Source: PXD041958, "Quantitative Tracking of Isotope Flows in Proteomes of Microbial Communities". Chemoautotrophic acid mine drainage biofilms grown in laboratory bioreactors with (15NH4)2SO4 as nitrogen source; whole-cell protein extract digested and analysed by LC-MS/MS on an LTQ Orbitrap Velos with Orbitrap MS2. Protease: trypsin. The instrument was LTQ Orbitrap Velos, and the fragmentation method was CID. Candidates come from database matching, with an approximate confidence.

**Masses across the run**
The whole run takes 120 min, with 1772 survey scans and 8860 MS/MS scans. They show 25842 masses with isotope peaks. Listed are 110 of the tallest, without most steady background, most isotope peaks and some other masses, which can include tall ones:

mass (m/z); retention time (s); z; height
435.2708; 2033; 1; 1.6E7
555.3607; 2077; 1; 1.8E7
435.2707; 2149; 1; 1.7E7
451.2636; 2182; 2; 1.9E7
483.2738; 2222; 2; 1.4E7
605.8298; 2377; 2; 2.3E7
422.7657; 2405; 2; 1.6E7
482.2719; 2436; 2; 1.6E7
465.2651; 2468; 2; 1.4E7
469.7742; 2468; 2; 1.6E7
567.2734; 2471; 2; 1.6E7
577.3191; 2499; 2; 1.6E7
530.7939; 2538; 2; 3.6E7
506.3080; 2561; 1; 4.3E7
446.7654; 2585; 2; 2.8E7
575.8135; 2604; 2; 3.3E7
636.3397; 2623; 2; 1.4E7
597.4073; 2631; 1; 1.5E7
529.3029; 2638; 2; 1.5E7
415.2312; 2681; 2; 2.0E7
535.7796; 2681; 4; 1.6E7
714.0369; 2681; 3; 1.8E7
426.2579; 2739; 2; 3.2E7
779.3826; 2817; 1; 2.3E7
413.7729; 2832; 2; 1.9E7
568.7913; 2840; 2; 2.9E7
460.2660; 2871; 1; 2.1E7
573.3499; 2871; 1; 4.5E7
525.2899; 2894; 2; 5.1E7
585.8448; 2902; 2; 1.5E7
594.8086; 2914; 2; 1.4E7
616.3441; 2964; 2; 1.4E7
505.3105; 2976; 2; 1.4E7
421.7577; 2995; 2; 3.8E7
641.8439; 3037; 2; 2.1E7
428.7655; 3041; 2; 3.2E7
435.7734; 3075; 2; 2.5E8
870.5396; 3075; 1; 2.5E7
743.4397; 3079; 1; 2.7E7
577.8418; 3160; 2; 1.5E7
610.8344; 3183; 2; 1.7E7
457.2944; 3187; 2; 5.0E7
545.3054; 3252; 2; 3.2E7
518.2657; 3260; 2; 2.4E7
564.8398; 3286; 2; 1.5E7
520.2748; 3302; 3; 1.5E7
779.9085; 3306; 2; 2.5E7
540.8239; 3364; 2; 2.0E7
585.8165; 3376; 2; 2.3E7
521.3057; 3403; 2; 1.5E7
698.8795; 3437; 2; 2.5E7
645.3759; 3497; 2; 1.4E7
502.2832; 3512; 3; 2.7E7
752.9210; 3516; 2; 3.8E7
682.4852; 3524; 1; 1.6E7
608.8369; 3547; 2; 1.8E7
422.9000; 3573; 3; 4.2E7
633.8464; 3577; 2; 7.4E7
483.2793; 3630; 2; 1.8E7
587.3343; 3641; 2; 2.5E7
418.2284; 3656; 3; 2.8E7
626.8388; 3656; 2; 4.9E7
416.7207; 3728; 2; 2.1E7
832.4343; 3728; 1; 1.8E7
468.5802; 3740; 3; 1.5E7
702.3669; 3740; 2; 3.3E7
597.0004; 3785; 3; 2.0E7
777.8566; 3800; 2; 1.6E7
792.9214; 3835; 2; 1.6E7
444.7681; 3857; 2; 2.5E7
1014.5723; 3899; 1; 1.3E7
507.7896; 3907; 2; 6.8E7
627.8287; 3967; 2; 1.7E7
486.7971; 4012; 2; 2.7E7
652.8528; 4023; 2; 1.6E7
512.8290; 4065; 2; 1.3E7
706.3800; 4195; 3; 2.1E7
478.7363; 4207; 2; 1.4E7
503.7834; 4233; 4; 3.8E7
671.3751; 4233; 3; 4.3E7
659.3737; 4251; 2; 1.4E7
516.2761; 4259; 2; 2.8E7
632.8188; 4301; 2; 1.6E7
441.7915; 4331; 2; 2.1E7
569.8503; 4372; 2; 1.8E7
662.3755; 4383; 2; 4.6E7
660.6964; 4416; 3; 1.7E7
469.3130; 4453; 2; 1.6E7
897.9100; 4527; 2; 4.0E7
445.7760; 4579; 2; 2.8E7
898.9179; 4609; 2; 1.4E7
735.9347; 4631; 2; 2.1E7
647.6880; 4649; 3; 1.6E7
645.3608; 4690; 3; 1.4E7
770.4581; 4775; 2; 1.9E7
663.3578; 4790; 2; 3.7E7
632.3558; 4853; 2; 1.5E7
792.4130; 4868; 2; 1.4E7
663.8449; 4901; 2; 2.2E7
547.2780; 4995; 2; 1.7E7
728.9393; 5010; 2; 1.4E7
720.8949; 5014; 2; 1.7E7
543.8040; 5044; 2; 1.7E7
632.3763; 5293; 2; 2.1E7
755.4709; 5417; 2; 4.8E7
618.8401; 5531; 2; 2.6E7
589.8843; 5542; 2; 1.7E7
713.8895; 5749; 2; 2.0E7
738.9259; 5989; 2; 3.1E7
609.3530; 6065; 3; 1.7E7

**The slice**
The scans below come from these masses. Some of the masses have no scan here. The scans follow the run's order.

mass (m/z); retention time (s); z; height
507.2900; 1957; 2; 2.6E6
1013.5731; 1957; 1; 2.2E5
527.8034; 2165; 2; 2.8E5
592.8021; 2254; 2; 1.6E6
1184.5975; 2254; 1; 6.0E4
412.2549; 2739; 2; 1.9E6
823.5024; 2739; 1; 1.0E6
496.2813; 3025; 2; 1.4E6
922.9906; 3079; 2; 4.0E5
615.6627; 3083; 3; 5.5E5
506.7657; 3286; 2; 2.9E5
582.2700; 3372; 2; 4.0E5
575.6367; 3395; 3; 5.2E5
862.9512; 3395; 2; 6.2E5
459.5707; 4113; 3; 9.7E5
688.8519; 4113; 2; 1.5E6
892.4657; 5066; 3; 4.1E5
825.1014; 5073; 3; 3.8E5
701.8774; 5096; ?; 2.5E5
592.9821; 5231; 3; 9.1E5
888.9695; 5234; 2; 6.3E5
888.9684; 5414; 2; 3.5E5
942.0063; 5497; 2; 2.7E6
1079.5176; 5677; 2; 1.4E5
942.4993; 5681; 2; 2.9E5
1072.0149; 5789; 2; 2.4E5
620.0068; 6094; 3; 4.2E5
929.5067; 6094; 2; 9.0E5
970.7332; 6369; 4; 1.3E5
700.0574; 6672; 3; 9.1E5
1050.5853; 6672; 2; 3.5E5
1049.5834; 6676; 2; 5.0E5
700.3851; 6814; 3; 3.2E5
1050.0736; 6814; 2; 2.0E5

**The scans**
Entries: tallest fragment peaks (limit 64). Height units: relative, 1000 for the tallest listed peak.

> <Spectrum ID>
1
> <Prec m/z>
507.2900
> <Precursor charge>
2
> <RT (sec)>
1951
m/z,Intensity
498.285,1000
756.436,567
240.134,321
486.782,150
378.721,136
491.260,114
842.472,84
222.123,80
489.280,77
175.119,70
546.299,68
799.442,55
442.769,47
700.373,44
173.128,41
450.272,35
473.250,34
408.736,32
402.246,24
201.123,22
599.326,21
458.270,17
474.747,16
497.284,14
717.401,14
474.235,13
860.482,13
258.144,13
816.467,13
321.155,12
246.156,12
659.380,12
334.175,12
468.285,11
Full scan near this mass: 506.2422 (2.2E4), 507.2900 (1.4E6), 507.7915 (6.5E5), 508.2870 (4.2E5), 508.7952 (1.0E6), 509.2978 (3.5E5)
Explained peaks:
y(1)	175.119
y(2)	246.156
y(4)	402.246
y(5)	489.280
y(6)	546.299
y(7)	659.380
y(8)	756.436
y(8)^2+	378.721
y(9)^2+	442.769
b(2)	258.144
b(4)	468.285
b(2)-H2O	240.134
b(4)-H2O	450.272
parent-H2O^2+	498.285
Best match: EKPLGSGVAR (firm, 99%)

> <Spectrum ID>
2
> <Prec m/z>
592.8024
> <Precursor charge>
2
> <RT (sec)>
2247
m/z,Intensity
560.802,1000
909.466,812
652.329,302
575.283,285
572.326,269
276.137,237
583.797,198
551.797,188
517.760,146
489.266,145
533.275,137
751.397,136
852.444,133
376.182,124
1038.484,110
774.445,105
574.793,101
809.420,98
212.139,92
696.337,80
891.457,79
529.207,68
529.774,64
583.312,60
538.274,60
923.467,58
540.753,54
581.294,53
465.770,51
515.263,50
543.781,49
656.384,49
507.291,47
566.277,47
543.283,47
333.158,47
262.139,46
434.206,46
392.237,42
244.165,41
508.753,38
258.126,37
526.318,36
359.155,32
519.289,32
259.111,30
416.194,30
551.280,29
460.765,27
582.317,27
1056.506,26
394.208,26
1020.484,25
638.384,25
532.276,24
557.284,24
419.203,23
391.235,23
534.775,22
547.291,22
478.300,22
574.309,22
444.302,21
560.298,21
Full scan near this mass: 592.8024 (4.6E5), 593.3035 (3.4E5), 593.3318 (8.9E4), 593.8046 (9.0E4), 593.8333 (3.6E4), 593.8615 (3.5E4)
Explained peaks:
y(2)	262.139
y(3)	376.182
y(4)	489.266
y(5)	652.329
y(6)	751.397
y(7)	852.444
y(8)	909.466
y(9)^2+	519.289
b(2)	276.137
b(3)	333.158
b(4)	434.206
b(5)	533.275
b(6)	696.337
b(7)	809.420
b(8)	923.467
b(9)	1038.484
y(3)-NH3	359.155
y(8)-H2O	891.457
b(2)-CH4SO	212.139
b(2)-H2O	258.126
b(2)-NH3	259.111
b(4)-H2O	416.194
b(5)-H2O	515.263
b(9)-H2O	1020.484
parent-CH4SO^2+	560.802
parent-H2O^2+	583.797
Best match: M(+15.99)KGTVYLNDK (firm, 99%)

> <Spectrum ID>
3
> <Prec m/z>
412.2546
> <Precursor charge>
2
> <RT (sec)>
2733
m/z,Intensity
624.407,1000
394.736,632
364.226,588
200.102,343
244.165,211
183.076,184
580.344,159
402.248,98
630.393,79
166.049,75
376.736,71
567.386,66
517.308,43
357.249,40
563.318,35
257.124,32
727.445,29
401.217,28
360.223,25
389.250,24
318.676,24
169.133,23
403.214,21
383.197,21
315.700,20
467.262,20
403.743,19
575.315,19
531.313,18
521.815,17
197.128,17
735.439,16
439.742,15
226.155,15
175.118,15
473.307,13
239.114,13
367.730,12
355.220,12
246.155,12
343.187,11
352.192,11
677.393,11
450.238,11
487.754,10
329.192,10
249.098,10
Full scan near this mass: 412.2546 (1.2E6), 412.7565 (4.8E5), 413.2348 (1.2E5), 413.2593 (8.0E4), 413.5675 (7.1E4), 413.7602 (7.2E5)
Explained peaks:
y(2)	244.165
y(3)	357.249
y(5)	567.386
y(6)	624.407
y(7)^2+	376.736
b(2)	200.102
b(3)	257.124
b(5)	467.262
b(6)	580.344
b(7)	677.393
y(2)-H2O	226.155
y(7)-NH3	735.439
b(2)-NH3	183.076
b(3)-H2O	239.114
b(5)-NH3	450.238
b(6)-NH3	563.318
parent-NH3^2+	403.743
Best match: AQGPLLPK (firm, 99%)

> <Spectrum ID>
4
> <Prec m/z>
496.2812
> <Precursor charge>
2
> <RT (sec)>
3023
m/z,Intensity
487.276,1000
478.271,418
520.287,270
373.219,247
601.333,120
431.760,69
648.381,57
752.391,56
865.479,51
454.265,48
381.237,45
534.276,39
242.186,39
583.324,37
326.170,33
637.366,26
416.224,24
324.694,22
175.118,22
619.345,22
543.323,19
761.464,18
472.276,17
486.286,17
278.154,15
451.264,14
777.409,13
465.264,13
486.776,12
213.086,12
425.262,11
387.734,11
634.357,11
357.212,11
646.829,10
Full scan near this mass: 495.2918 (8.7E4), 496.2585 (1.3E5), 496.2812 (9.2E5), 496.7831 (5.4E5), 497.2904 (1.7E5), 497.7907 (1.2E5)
Explained peaks:
y(1)	175.118
y(3)	373.219
y(4)	520.287
y(5)	648.381
y(5)^2+	324.694
y(6)	761.464
y(6)^2+	381.237
y(7)^2+	431.760
b(4)	472.276
b(5)	619.345
b(2)-H2O	213.086
b(3)-H2O	326.170
b(4)-H2O	454.265
b(5)-H2O	601.333
parent-H2O^2+	487.276
int(LK)	242.186
Best match: ETLKFPTR (firm, 99%)

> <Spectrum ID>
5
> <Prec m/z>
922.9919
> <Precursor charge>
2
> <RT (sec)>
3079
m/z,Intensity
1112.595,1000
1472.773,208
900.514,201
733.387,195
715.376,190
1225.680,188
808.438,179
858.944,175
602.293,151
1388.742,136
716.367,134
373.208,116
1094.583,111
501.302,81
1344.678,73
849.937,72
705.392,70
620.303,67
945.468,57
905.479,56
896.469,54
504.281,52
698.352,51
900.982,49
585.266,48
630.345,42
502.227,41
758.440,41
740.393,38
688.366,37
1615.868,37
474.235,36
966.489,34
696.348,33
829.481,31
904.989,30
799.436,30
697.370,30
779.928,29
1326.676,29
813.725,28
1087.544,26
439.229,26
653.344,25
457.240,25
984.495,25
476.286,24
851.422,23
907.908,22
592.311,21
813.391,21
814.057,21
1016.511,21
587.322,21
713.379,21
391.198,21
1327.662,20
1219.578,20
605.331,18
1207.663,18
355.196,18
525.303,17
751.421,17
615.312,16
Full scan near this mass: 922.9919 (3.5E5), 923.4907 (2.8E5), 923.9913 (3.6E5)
Explained peaks:
y(3)	373.208
y(4)	501.302
y(5)	630.345
y(6)	758.440
y(7)	829.481
y(8)	900.514
y(10)	1112.595
y(11)	1225.680
y(12)	1388.742
y(13)^2+	751.421
y(14)^2+	779.928
y(15)	1615.868
y(15)^2+	808.438
b(5)	457.240
b(6)	620.303
b(7)	733.387
b(9)	945.468
b(10)	1016.511
b(11)	1087.544
b(13)	1344.678
b(14)	1472.773
b(16)^2+	849.937
y(3)-H2O	355.196
y(10)-H2O	1094.583
y(11)-H2O	1207.663
y(15)-H2O^2+	799.436
b(5)-H2O	439.229
b(6)-H2O	602.293
b(7)-H2O	715.376
b(7)-NH3	716.367
b(13)-H2O	1326.676
b(13)-NH3	1327.662
a(6)	592.311
a(7)	705.392
int(GGLY)	391.198
Best match: TQGGLYIPDAAKEKPQ(+0.98)K (good, 95%)

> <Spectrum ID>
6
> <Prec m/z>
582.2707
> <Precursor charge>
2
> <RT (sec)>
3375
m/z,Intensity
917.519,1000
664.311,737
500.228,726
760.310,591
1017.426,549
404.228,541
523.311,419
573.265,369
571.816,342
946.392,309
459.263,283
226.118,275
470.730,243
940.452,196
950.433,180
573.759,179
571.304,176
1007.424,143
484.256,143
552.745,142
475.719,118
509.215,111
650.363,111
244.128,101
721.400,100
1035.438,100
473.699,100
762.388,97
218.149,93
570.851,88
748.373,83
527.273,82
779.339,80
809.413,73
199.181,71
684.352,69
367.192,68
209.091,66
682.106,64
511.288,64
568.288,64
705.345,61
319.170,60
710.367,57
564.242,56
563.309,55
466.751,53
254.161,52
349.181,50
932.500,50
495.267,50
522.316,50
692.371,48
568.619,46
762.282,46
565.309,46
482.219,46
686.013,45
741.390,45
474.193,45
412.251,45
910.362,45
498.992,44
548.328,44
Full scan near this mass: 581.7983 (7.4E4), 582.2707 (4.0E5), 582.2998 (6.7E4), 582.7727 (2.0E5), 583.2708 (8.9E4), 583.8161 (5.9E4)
Explained peaks:
y(2)	218.149
y(3)	404.228
y(5)	664.311
y(6)	779.339
y(8)	1007.424
b(2)	254.161
b(4)	500.228
b(6)	760.310
b(7)	946.392
b(7)^2+	473.699
b(8)	1017.426
b(8)^2+	509.215
b(3)-H2O	367.192
b(4)-H2O	482.219
parent-H2O^2+	573.265
parent-NH3^2+	573.759
Best match: RPMDMEWAK (firm, 99%)

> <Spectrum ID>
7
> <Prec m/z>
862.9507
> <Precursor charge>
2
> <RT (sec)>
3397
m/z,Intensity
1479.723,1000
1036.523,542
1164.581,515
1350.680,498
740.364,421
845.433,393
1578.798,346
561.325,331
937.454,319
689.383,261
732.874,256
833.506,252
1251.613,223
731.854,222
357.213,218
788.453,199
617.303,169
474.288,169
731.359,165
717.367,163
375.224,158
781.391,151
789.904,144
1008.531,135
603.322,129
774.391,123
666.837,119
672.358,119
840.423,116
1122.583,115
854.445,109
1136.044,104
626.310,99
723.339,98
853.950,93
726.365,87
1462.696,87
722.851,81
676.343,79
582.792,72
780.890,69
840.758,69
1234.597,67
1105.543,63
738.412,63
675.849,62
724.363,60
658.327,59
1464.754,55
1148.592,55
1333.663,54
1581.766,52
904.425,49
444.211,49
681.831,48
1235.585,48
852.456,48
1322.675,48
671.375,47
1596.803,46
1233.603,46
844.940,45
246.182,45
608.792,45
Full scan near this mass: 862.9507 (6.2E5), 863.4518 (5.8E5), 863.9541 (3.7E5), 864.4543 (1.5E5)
Explained peaks:
y(2)	246.182
y(3)	375.224
y(5)	561.325
y(6)	689.383
y(7)	788.453
y(9)	1008.531
y(10)	1122.583
y(13)	1464.754
y(13)^2+	732.874
b(4)	474.288
b(5)	603.322
b(6)	717.367
b(7)	774.391
b(8)	937.454
b(9)	1036.523
b(10)	1164.581
b(10)^2+	582.792
b(11)	1251.613
b(11)^2+	626.310
b(12)	1350.680
b(12)^2+	675.849
b(13)	1479.723
b(13)^2+	740.364
b(14)	1578.798
b(14)^2+	789.904
y(3)-H2O	357.213
y(6)-H2O	671.375
y(6)-NH3	672.358
y(10)-NH3	1105.543
y(13)-NH3^2+	724.363
b(11)-H2O	1233.603
b(11)-NH3	1234.597
b(11)-H2O^2+	617.303
b(12)-NH3	1333.663
b(12)-H2O^2+	666.837
b(13)-NH3	1462.696
b(13)-H2O^2+	731.359
b(13)-NH3^2+	731.854
b(14)-H2O^2+	780.890
b(14)-NH3^2+	781.391
parent-H2O^2+	853.950
parent-NH3^2+	854.445
int(QSVE)	444.211
Best match: FIGRENGYVQSVEVK (firm, 99%)

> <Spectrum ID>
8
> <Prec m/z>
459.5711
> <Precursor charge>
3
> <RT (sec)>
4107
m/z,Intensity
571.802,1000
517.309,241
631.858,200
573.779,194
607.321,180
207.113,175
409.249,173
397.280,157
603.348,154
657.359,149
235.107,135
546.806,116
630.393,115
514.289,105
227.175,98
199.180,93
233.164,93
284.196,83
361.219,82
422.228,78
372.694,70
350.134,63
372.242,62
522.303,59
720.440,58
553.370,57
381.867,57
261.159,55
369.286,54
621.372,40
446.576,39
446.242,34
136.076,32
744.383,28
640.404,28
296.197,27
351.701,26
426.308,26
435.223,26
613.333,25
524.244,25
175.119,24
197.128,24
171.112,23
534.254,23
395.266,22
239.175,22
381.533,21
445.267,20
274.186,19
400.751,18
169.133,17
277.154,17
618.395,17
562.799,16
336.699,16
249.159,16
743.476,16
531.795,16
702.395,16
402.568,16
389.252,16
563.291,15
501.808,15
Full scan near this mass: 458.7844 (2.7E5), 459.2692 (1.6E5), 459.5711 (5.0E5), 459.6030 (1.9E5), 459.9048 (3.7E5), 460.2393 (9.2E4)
Explained peaks:
y(1)	175.119
y(3)	389.252
y(6)	744.383
y(6)^2+	372.694
y(7)^2+	422.228
y(9)^2+	514.289
y(10)^2+	571.802
y(11)^2+	607.321
b(2)	235.107
b(3)	350.134
b(5)	534.254
y(10)-H2O^2+	562.799
y(10)-NH3^2+	563.291
a(2)	207.113
int(AV)	171.112
int(LAV)	284.196
Imm-Y	136.076
Best match: YADLAVMSHLTR (firm, 99%)

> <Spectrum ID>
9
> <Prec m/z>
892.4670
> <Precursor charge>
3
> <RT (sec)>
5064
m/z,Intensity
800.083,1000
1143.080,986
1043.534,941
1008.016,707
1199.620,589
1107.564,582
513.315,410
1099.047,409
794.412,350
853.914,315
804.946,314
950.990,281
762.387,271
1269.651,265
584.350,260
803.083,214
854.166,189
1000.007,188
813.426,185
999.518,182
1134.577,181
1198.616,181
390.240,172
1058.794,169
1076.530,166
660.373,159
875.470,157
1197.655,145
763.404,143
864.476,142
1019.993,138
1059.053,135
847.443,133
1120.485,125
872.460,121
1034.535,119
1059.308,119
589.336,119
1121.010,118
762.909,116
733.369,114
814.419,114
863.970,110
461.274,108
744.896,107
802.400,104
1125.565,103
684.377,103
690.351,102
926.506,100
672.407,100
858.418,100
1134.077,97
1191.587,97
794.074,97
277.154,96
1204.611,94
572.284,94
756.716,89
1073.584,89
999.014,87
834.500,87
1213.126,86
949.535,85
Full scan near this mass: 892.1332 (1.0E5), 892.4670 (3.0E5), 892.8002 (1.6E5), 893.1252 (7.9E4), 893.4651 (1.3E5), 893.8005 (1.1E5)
Explained peaks:
y(6)	684.377
y(7)	813.426
y(8)	926.506
y(9)	1073.584
y(13)^2+	744.896
y(14)^2+	802.400
y(17)^2+	950.990
y(18)^2+	1008.016
y(19)^2+	1043.534
y(20)^2+	1107.564
y(21)^2+	1143.080
y(21)^3+	762.387
y(22)^2+	1199.620
y(22)^3+	800.083
b(2)	277.154
b(3)	390.240
b(4)	461.274
b(5)	589.336
b(6)	660.373
b(8)	875.470
y(18)-H2O^2+	999.014
y(19)-H2O^2+	1034.535
y(21)-H2O^2+	1134.077
y(21)-NH3^2+	1134.577
b(20)-H2O^2+	1099.047
y(18)-H2O^2+ isotope	999.518
Best match: YIIAQANTPVDETGKFIESHITAR selected as M+1 (firm, 99%)

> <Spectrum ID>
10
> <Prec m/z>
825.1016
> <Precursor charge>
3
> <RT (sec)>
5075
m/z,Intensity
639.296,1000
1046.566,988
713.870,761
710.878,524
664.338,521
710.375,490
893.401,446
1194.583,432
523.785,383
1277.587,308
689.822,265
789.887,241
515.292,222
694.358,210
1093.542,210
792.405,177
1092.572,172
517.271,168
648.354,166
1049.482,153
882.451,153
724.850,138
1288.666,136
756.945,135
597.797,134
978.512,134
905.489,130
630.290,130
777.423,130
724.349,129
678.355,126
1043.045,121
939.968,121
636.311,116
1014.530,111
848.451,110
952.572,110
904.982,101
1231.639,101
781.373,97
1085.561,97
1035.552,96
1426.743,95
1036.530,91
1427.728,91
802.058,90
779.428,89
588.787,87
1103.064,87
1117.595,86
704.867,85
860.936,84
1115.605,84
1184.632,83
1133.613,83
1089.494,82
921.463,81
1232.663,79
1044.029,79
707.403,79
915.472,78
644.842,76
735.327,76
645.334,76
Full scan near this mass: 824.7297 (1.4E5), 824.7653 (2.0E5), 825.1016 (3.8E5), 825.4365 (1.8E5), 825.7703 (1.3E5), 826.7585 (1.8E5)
Explained peaks:
y(4)	517.271
y(5)	664.338
y(6)	777.423
y(7)	848.451
y(9)	1046.566
y(9)^2+	523.785
y(10)	1117.595
y(11)	1231.639
y(12)	1288.666
y(12)^2+	644.842
y(13)^2+	694.358
y(15)^2+	779.428
b(9)	915.472
b(10)	1014.530
b(11)	1085.561
b(12)	1184.632
b(14)^2+	678.355
b(15)	1426.743
b(15)^2+	713.870
b(19)^2+	904.982
b(20)^2+	978.512
b(21)^2+	1043.045
b(22)^2+	1092.572
y(12)-NH3^2+	636.311
b(15)-H2O^2+	704.867
b(19)^2+ isotope	905.489
Best match: AKEVMEGAVVAVGNAPTALFEVNR selected as M+1 (firm, 99%)

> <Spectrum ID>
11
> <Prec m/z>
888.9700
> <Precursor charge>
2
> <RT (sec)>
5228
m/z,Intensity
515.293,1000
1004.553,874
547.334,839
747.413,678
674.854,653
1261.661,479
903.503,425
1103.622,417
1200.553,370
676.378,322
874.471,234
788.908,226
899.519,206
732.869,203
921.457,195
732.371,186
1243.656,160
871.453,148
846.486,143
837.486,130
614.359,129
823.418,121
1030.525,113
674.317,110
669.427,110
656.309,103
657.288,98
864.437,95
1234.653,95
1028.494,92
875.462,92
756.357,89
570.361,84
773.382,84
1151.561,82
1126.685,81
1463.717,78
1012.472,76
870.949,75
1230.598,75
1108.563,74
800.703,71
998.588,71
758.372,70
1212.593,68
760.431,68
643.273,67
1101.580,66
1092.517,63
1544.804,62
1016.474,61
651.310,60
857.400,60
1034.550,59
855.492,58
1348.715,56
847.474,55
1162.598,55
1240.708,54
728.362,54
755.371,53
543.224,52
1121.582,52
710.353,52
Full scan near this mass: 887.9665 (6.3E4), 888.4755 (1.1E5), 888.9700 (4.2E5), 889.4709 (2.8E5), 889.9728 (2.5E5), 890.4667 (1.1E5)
Explained peaks:
y(4)	547.334
y(5)	676.378
y(6)	747.413
y(7)	846.486
y(8)	903.503
y(9)	1004.553
y(10)	1103.622
y(11)	1234.653
y(12)	1348.715
y(12)^2+	674.854
y(13)	1463.717
y(13)^2+	732.371
y(14)^2+	788.908
b(6)	674.317
b(7)	773.382
b(10)	1030.525
b(12)	1230.598
b(6)-H2O	656.309
b(6)-NH3	657.288
b(7)-H2O	755.371
b(7)-NH3	756.357
b(8)-NH3	857.400
b(12)-H2O	1212.593
y(13)^2+ isotope	732.869
Best match: SLIN(+0.98)NMVTGVAQ(+0.98)PFKR (firm, 99%)

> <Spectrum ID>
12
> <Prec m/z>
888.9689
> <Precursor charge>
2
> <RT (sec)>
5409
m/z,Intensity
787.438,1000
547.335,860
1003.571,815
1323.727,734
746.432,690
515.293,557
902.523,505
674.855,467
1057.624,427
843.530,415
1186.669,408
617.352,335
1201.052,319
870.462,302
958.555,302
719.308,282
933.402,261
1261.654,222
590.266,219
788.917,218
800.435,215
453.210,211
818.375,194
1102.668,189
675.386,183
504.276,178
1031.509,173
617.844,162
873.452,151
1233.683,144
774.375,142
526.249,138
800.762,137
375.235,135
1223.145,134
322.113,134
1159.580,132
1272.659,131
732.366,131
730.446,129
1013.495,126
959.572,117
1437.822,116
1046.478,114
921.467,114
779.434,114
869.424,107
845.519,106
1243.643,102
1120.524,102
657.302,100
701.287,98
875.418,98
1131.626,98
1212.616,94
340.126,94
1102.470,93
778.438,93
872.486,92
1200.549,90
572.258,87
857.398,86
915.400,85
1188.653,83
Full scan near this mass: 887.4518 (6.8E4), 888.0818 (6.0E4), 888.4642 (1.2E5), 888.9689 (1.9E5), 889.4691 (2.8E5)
Same precursor as scan 11, but 3 min later. A modification may sit on another residue here, which would move the fragments between the two sites. Shared peaks include scan 11's y(4), y(12)^2+, y(13)^2+ and y(14)^2+.
Explained peaks:
y(4)	547.335
y(5)	675.386
y(6)	746.432
y(8)	902.523
y(9)	1003.571
y(11)	1233.683
y(11)^2+	617.352
y(12)^2+	674.855
y(13)^2+	732.366
y(14)^2+	788.917
b(7)	774.375
b(8)	875.418
b(10)	1031.509
b(5)-H2O	526.249
b(6)-H2O	657.302
b(8)-H2O	857.398
b(9)-NH3	915.400
b(10)-H2O	1013.495
Best match: SLIN(+0.98)N(+0.98)MVTGVAQPFKR (firm, 99%)
Likely co-fragmented peptide: SDHLHEVDLLIESLR [z=2] - b(3) 340.126, y(3) 375.235, b(4) 453.210, y(4) 504.276, b(5) 590.266, b(6) 719.308, y(6) 730.446, y(7) 843.530, b(8) 933.402, y(8) 958.555, y(9) 1057.624, b(10) 1159.580, y(10) 1186.669, b(11) 1272.659, y(11) 1323.727

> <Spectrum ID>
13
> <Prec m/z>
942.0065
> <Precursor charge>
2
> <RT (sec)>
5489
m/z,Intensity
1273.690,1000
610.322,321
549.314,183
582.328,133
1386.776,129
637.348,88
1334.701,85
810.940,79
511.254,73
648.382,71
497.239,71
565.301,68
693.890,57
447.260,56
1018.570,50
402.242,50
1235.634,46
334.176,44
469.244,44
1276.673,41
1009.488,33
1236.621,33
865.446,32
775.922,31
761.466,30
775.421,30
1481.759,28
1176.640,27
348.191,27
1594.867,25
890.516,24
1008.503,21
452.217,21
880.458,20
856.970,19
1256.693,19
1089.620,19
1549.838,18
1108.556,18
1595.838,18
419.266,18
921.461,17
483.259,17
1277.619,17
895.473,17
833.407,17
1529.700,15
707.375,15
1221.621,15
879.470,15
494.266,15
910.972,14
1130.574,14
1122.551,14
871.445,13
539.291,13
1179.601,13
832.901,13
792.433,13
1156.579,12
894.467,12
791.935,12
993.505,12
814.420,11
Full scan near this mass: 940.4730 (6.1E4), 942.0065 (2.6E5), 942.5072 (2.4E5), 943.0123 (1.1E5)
Explained peaks:
y(3)	402.242
y(4)	549.314
y(5)	648.382
y(6)	761.466
y(7)	890.516
y(8)	1018.570
y(10)	1176.640
y(11)	1273.690
y(11)^2+	637.348
y(12)	1386.776
y(12)^2+	693.890
y(13)	1549.838
y(13)^2+	775.421
y(14)^2+	810.940
b(3)	334.176
b(4)	497.239
b(5)	610.322
b(6)	707.375
b(8)	865.446
b(9)	993.505
b(10)	1122.551
b(11)	1235.634
b(12)	1334.701
b(13)	1481.759
b(14)	1594.867
a(4)	469.244
a(5)	582.328
int(AYL)	348.191
int(VAYL)	447.260
y(13)^2+ isotope	775.922
Best match: YVAYLPSAQEIVFLNR (firm, 99%)

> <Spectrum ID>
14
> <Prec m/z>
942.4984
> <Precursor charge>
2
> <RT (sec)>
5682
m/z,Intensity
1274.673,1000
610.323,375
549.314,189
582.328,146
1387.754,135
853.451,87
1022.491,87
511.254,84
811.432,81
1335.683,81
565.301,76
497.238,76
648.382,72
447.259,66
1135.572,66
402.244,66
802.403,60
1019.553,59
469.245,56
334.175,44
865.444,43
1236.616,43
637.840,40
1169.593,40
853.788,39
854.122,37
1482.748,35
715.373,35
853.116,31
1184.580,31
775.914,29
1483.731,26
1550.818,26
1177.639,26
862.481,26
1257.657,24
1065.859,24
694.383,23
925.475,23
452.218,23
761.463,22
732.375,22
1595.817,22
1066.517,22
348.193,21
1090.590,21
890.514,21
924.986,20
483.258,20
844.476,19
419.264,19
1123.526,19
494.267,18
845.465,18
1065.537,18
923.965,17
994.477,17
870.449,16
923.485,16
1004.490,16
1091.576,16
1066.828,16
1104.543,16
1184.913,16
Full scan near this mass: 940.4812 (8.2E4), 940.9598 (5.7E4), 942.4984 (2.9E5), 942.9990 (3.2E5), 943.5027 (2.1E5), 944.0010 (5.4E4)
Compared with scan 13, the neutral mass is about 0.98 Da heavier. The peaks in common include that scan's b(4), b(5), b(8), y(3), y(4), y(5), y(6) and y(7). Moved by the same mass: scan 13's b(9) to 994.477, b(10) to 1123.526, b(11) to 1236.616, b(12) to 1335.683, b(13) to 1482.748.
Explained peaks:
y(3)	402.244
y(4)	549.314
y(5)	648.382
y(6)	761.463
y(7)	890.514
y(8)	1019.553
y(9)	1090.590
y(11)	1274.673
y(11)^2+	637.840
y(12)	1387.754
y(12)^2+	694.383
y(13)	1550.818
y(13)^2+	775.914
y(14)^2+	811.432
b(3)	334.175
b(4)	497.238
b(5)	610.323
b(8)	865.444
b(9)	994.477
b(10)	1123.526
b(11)	1236.616
b(12)	1335.683
b(13)	1482.748
b(14)	1595.817
y(11)-NH3	1257.657
a(4)	469.245
a(5)	582.328
int(AYL)	348.193
int(VAYL)	447.259
Best match: YVAYLPSAQ(+0.98)EIVFLNR (firm, 99%)

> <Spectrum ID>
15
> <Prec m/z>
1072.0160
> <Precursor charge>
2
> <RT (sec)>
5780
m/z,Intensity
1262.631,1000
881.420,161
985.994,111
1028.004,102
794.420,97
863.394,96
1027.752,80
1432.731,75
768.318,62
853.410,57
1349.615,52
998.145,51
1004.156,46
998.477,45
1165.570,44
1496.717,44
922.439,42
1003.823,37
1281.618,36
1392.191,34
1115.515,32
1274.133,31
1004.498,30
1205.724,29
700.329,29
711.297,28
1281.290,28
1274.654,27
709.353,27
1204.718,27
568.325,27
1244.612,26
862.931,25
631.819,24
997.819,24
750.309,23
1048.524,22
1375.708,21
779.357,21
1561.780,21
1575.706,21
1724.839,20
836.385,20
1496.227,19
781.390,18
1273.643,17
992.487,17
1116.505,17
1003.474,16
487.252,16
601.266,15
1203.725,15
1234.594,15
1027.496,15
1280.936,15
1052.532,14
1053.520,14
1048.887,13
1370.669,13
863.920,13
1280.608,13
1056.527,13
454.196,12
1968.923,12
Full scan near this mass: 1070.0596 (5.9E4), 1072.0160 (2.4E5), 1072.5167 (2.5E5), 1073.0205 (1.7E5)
Explained peaks:
y(4)	568.325
y(6)	794.420
y(9)	1165.570
y(10)	1262.631
y(10)^2+	631.819
y(11)	1375.708
y(12)	1432.731
y(13)	1561.780
y(13)^2+	781.390
y(14)	1724.839
y(14)^2+	862.931
y(16)^2+	985.994
b(6)	711.297
b(7)	768.318
b(10)	1115.515
b(12)	1349.615
b(14)	1575.706
b(17)	1968.923
y(10)-H2O	1244.612
b(7)-H2O	750.309
b(8)-H2O	863.394
b(14)-H2O^2+	779.357
Best match: GDFVYEGIPHFSPEFFVR (firm, 99%)

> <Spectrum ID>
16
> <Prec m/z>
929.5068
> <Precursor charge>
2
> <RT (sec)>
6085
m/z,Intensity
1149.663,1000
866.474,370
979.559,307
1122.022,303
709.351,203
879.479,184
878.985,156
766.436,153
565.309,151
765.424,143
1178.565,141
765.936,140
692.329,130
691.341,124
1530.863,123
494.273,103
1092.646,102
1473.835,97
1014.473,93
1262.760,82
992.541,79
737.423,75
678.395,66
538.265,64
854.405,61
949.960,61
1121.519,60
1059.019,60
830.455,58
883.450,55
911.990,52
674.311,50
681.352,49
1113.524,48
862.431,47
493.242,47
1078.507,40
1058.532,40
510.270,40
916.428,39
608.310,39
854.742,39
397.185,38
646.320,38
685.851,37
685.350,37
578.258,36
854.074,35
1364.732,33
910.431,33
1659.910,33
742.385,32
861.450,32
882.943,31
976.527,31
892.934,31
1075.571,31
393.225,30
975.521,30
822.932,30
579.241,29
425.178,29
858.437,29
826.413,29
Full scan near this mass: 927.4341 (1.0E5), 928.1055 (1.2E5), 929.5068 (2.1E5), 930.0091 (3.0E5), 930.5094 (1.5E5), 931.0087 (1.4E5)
Explained peaks:
y(3)	393.225
y(4)	494.273
y(5)	565.309
y(6)	678.395
y(7)	765.424
y(8)	866.474
y(9)	979.559
y(10)	1092.646
y(11)	1149.663
y(12)	1262.760
y(14)	1473.835
y(14)^2+	737.423
y(15)	1530.863
y(15)^2+	765.936
y(16)	1659.910
y(16)^2+	830.455
y(17)^2+	878.985
b(7)	709.351
b(10)	992.541
b(14)	1364.732
b(6)-H2O	578.258
b(6)-NH3	579.241
b(7)-H2O	691.341
b(7)-NH3	692.329
b(9)-H2O	861.450
b(9)-NH3	862.431
b(10)-NH3	975.521
b(11)-H2O	1075.571
y(15)^2+ isotope	766.436
y(17)^2+ isotope	879.479
b(10)-NH3 isotope	976.527
Best match: TPEGPNIGLITSLATFAR (firm, 99%)

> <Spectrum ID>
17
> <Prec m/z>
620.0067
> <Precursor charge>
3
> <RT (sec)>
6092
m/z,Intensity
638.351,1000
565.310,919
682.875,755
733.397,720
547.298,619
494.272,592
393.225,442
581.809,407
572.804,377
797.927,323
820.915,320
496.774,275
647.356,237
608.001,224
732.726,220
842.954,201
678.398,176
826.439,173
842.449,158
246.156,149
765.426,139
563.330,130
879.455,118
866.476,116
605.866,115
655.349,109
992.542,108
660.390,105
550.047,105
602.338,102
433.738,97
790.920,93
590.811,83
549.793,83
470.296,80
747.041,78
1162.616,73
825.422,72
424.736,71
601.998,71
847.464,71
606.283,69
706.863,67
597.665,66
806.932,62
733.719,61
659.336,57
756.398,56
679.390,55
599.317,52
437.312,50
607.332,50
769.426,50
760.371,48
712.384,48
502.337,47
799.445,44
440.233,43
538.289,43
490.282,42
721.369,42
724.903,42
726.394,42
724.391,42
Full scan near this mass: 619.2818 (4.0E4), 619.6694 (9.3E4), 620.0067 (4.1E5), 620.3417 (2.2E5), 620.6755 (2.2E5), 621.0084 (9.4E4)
The same neutral mass as scan 16, in a different charge state and at about the same time. The peaks in common include that scan's b(10), y(3), y(4), y(5), y(6), y(7) and y(8).
Explained peaks:
y(2)	246.156
y(3)	393.225
y(4)	494.272
y(5)	565.310
y(6)	678.398
y(7)	765.426
y(8)	866.476
y(8)^2+	433.738
y(9)^2+	490.282
b(9)	879.455
b(10)	992.542
y(5)-H2O	547.298
y(8)-H2O^2+	424.736
b(12)-H2O	1162.616
Best match: TPEGPNIGLITSLATFAR (good, 90%)

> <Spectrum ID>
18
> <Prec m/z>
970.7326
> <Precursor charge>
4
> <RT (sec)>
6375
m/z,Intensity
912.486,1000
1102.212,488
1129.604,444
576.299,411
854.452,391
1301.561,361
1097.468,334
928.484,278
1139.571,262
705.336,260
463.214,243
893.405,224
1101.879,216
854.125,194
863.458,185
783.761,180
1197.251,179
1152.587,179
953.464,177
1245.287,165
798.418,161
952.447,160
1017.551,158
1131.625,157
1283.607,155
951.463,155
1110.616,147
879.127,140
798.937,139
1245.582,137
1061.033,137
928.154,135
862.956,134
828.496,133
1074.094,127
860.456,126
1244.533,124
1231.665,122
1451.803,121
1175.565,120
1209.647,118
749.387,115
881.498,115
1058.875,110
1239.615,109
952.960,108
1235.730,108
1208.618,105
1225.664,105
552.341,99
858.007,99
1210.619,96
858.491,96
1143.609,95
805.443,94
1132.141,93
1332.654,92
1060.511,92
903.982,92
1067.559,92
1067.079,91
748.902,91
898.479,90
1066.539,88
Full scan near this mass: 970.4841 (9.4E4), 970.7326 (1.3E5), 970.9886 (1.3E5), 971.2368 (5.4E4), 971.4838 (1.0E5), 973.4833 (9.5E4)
Explained peaks:
y(5)	463.214
y(6)	576.299
y(7)	705.336
y(10)	1097.468
y(11)	1244.533
y(12)	1301.561
b(13)^2+	748.902
b(14)^2+	798.418
b(15)^2+	862.956
b(16)^2+	912.486
b(18)^2+	1017.551
b(19)^2+	1074.094
b(24)^3+	879.127
b(25)^3+	928.154
b(28)^3+	1058.875
b(29)^3+	1101.879
b(30)^3+	1139.571
b(10)-NH3	1152.587
b(15)-NH3^2+	854.452
b(16)-NH3^2+	903.982
b(15)^2+ isotope	863.458
b(25)^3+ isotope	928.484
b(29)^3+ isotope	1102.212
Best match: NFKIPLFGHDVEVVEVPILNSTEGFNDYELGDGSK selected as M+1 (good, 85%); or NFKIPLFGHDVEVVEVPILN(+0.98)STEGFNDYELGDGSK (speculative, 5%)
The extra dalton could be deamidation or an isotope peak.

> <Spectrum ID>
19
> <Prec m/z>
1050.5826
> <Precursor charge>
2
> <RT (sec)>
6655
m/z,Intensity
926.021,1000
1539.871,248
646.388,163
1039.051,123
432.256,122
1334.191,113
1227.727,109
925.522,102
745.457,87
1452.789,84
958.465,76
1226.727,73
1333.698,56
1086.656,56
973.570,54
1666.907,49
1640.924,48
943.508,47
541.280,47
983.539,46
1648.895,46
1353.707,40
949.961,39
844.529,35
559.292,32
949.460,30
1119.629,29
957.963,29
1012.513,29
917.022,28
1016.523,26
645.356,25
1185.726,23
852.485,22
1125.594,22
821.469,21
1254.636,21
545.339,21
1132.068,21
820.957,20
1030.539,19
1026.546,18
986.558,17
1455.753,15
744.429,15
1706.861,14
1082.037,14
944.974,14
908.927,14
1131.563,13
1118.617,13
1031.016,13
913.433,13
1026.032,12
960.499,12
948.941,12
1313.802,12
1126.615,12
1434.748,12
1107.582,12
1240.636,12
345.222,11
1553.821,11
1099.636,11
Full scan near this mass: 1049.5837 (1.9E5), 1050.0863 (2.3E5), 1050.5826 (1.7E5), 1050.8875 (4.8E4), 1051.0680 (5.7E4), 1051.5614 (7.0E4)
Explained peaks:
y(3)	345.222
y(4)	432.256
y(5)	545.339
y(6)	646.388
y(7)	745.457
y(8)	844.529
y(9)	973.570
y(10)	1086.656
y(11)	1185.726
y(14)	1539.871
y(15)	1640.924
y(15)^2+	820.957
y(18)^2+	943.508
b(6)	559.292
b(9)	913.433
b(10)	1012.513
b(11)	1125.594
b(12)	1254.636
b(13)	1353.707
b(14)	1452.789
b(15)	1553.821
b(16)	1666.907
b(6)-H2O	541.280
b(11)-H2O	1107.582
b(14)-H2O	1434.748
b(16)-H2O	1648.895
Best match: VLGGMTPEQVIEVVTISGLR selected as M+2 (firm, 99%)

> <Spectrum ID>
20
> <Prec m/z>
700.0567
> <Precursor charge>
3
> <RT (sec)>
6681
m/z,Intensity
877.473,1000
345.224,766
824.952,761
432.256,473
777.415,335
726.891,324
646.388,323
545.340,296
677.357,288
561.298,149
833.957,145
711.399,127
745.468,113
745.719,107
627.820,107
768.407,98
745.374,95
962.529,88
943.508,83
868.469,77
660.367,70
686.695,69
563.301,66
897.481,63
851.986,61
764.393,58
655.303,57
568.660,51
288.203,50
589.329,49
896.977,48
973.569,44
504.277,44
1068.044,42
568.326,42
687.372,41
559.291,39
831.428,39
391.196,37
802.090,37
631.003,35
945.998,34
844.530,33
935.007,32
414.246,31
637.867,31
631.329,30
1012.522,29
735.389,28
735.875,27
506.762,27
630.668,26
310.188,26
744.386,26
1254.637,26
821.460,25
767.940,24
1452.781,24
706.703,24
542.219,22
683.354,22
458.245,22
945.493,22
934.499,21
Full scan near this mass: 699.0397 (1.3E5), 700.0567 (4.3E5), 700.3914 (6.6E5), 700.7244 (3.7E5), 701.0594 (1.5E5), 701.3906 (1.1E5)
Explained peaks:
y(2)	288.203
y(3)	345.224
y(4)	432.256
y(5)	545.340
y(6)	646.388
y(8)	844.530
y(9)	973.569
y(18)^2+	943.508
b(5)	458.245
b(6)	559.291
b(10)	1012.522
b(12)	1254.637
b(14)	1452.781
y(4)-H2O	414.246
y(16)-H2O^2+	877.473
y(18)-H2O^2+	934.499
y(18)-H2O^2+ isotope	935.007
Best match: VLGGMTPEQVIEVVTISGLR (firm, 99%)

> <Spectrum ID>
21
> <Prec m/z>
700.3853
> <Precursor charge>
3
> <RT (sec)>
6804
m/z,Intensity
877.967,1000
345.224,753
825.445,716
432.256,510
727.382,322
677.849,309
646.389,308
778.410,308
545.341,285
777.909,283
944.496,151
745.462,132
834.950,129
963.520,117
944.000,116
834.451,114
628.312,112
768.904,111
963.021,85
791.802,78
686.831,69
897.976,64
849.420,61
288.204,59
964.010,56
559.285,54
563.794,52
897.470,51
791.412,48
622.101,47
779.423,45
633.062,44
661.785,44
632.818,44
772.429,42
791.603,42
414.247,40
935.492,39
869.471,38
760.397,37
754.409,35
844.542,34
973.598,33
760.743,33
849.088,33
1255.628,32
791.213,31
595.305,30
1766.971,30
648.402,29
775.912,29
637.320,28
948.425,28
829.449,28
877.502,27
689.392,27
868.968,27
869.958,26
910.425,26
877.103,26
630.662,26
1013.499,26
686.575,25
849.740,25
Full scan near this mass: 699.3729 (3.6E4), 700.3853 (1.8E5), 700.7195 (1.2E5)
Relative to scan 20, this peptide measures about 0.99 Da heavier. The peaks in common include that scan's b(6), y(2), y(3), y(4), y(5) and y(6). Moved by the same mass, divided by the ion's charge: scan 20's b(10) to 1013.499, b(12) to 1255.628, y(18)^2+ to 944.000.
Explained peaks:
y(2)	288.204
y(3)	345.224
y(4)	432.256
y(5)	545.341
y(6)	646.389
y(7)	745.462
y(18)^2+	944.000
b(6)	559.285
b(10)	1013.499
b(12)	1255.628
y(4)-H2O	414.247
y(16)-H2O^2+	877.967
y(18)-NH3^2+	935.492
y(18)^2+ isotope	944.496
Best match: VLGGMTPEQ(+0.98)VIEVVTISGLR (good, 95%)

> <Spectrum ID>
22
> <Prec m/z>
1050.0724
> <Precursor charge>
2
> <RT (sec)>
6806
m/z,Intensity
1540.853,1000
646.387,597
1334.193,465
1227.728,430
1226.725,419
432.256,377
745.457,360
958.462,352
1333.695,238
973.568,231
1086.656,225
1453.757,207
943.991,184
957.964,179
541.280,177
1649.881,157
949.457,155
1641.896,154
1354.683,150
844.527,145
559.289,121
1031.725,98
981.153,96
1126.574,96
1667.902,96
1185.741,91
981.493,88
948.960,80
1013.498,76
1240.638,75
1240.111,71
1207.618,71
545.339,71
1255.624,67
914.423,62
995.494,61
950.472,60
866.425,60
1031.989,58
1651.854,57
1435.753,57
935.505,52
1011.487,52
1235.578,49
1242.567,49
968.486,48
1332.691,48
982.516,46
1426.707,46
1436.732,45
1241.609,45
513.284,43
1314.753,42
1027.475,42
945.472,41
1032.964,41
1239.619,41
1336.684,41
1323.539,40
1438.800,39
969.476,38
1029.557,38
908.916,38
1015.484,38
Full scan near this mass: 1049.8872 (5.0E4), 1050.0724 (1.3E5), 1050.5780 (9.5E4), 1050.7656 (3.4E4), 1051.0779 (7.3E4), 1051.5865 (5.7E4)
Same neutral mass as scan 21, at another charge and at about the same time. The peaks in common include scan 21's b(6), b(10), b(12), y(4), y(5), y(6), y(7) and y(18)^2+.
Explained peaks:
y(4)	432.256
y(5)	545.339
y(6)	646.387
y(7)	745.457
y(8)	844.527
y(9)	973.568
y(10)	1086.656
y(11)	1185.741
y(12)	1314.753
y(14)	1540.853
y(15)	1641.896
y(18)^2+	943.991
b(6)	559.289
b(9)	914.423
b(10)	1013.498
b(11)	1126.574
b(12)	1255.624
b(13)	1354.683
b(14)	1453.757
b(16)	1667.902
b(6)-H2O	541.280
b(10)-H2O	995.494
b(13)-H2O	1336.684
b(14)-H2O	1435.753
b(14)-NH3	1436.732
b(16)-H2O	1649.881
Best match: VLGGMTPEQ(+0.98)VIEVVTISGLR (firm, 99%)

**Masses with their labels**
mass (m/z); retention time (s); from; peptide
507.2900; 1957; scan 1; EKPLGSGVAR
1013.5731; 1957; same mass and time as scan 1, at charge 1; EKPLGSGVAR
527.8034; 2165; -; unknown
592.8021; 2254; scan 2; M(+15.99)KGTVYLNDK
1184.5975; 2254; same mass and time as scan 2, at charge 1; M(+15.99)KGTVYLNDK
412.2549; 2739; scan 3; AQGPLLPK
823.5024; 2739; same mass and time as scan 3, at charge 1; AQGPLLPK
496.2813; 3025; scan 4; ETLKFPTR
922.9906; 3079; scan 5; TQGGLYIPDAAKEKPQ(+0.98)K
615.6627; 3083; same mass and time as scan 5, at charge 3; TQGGLYIPDAAKEKPQ(+0.98)K
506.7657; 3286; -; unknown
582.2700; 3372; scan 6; RPMDMEWAK
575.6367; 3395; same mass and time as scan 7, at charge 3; FIGRENGYVQSVEVK
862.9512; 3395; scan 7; FIGRENGYVQSVEVK
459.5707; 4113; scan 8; YADLAVMSHLTR
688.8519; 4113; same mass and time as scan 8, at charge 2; YADLAVMSHLTR
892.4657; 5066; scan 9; YIIAQANTPVDETGKFIESHITAR selected as M+1
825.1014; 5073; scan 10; AKEVMEGAVVAVGNAPTALFEVNR selected as M+1
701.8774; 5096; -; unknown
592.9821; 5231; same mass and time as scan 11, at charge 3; SLIN(+0.98)NMVTGVAQ(+0.98)PFKR
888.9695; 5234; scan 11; SLIN(+0.98)NMVTGVAQ(+0.98)PFKR
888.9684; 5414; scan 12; SLIN(+0.98)N(+0.98)MVTGVAQPFKR
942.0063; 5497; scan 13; YVAYLPSAQEIVFLNR
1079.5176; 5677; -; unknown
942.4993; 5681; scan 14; YVAYLPSAQ(+0.98)EIVFLNR
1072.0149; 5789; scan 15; GDFVYEGIPHFSPEFFVR
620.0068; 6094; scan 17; TPEGPNIGLITSLATFAR
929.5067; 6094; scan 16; TPEGPNIGLITSLATFAR
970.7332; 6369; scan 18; NFKIPLFGHDVEVVEVPILNSTEGFNDYELGDGSK selected as M+1
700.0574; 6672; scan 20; VLGGMTPEQVIEVVTISGLR
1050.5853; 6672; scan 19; VLGGMTPEQVIEVVTISGLR selected as M+2
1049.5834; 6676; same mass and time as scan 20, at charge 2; VLGGMTPEQVIEVVTISGLR
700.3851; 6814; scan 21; VLGGMTPEQ(+0.98)VIEVVTISGLR
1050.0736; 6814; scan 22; VLGGMTPEQ(+0.98)VIEVVTISGLR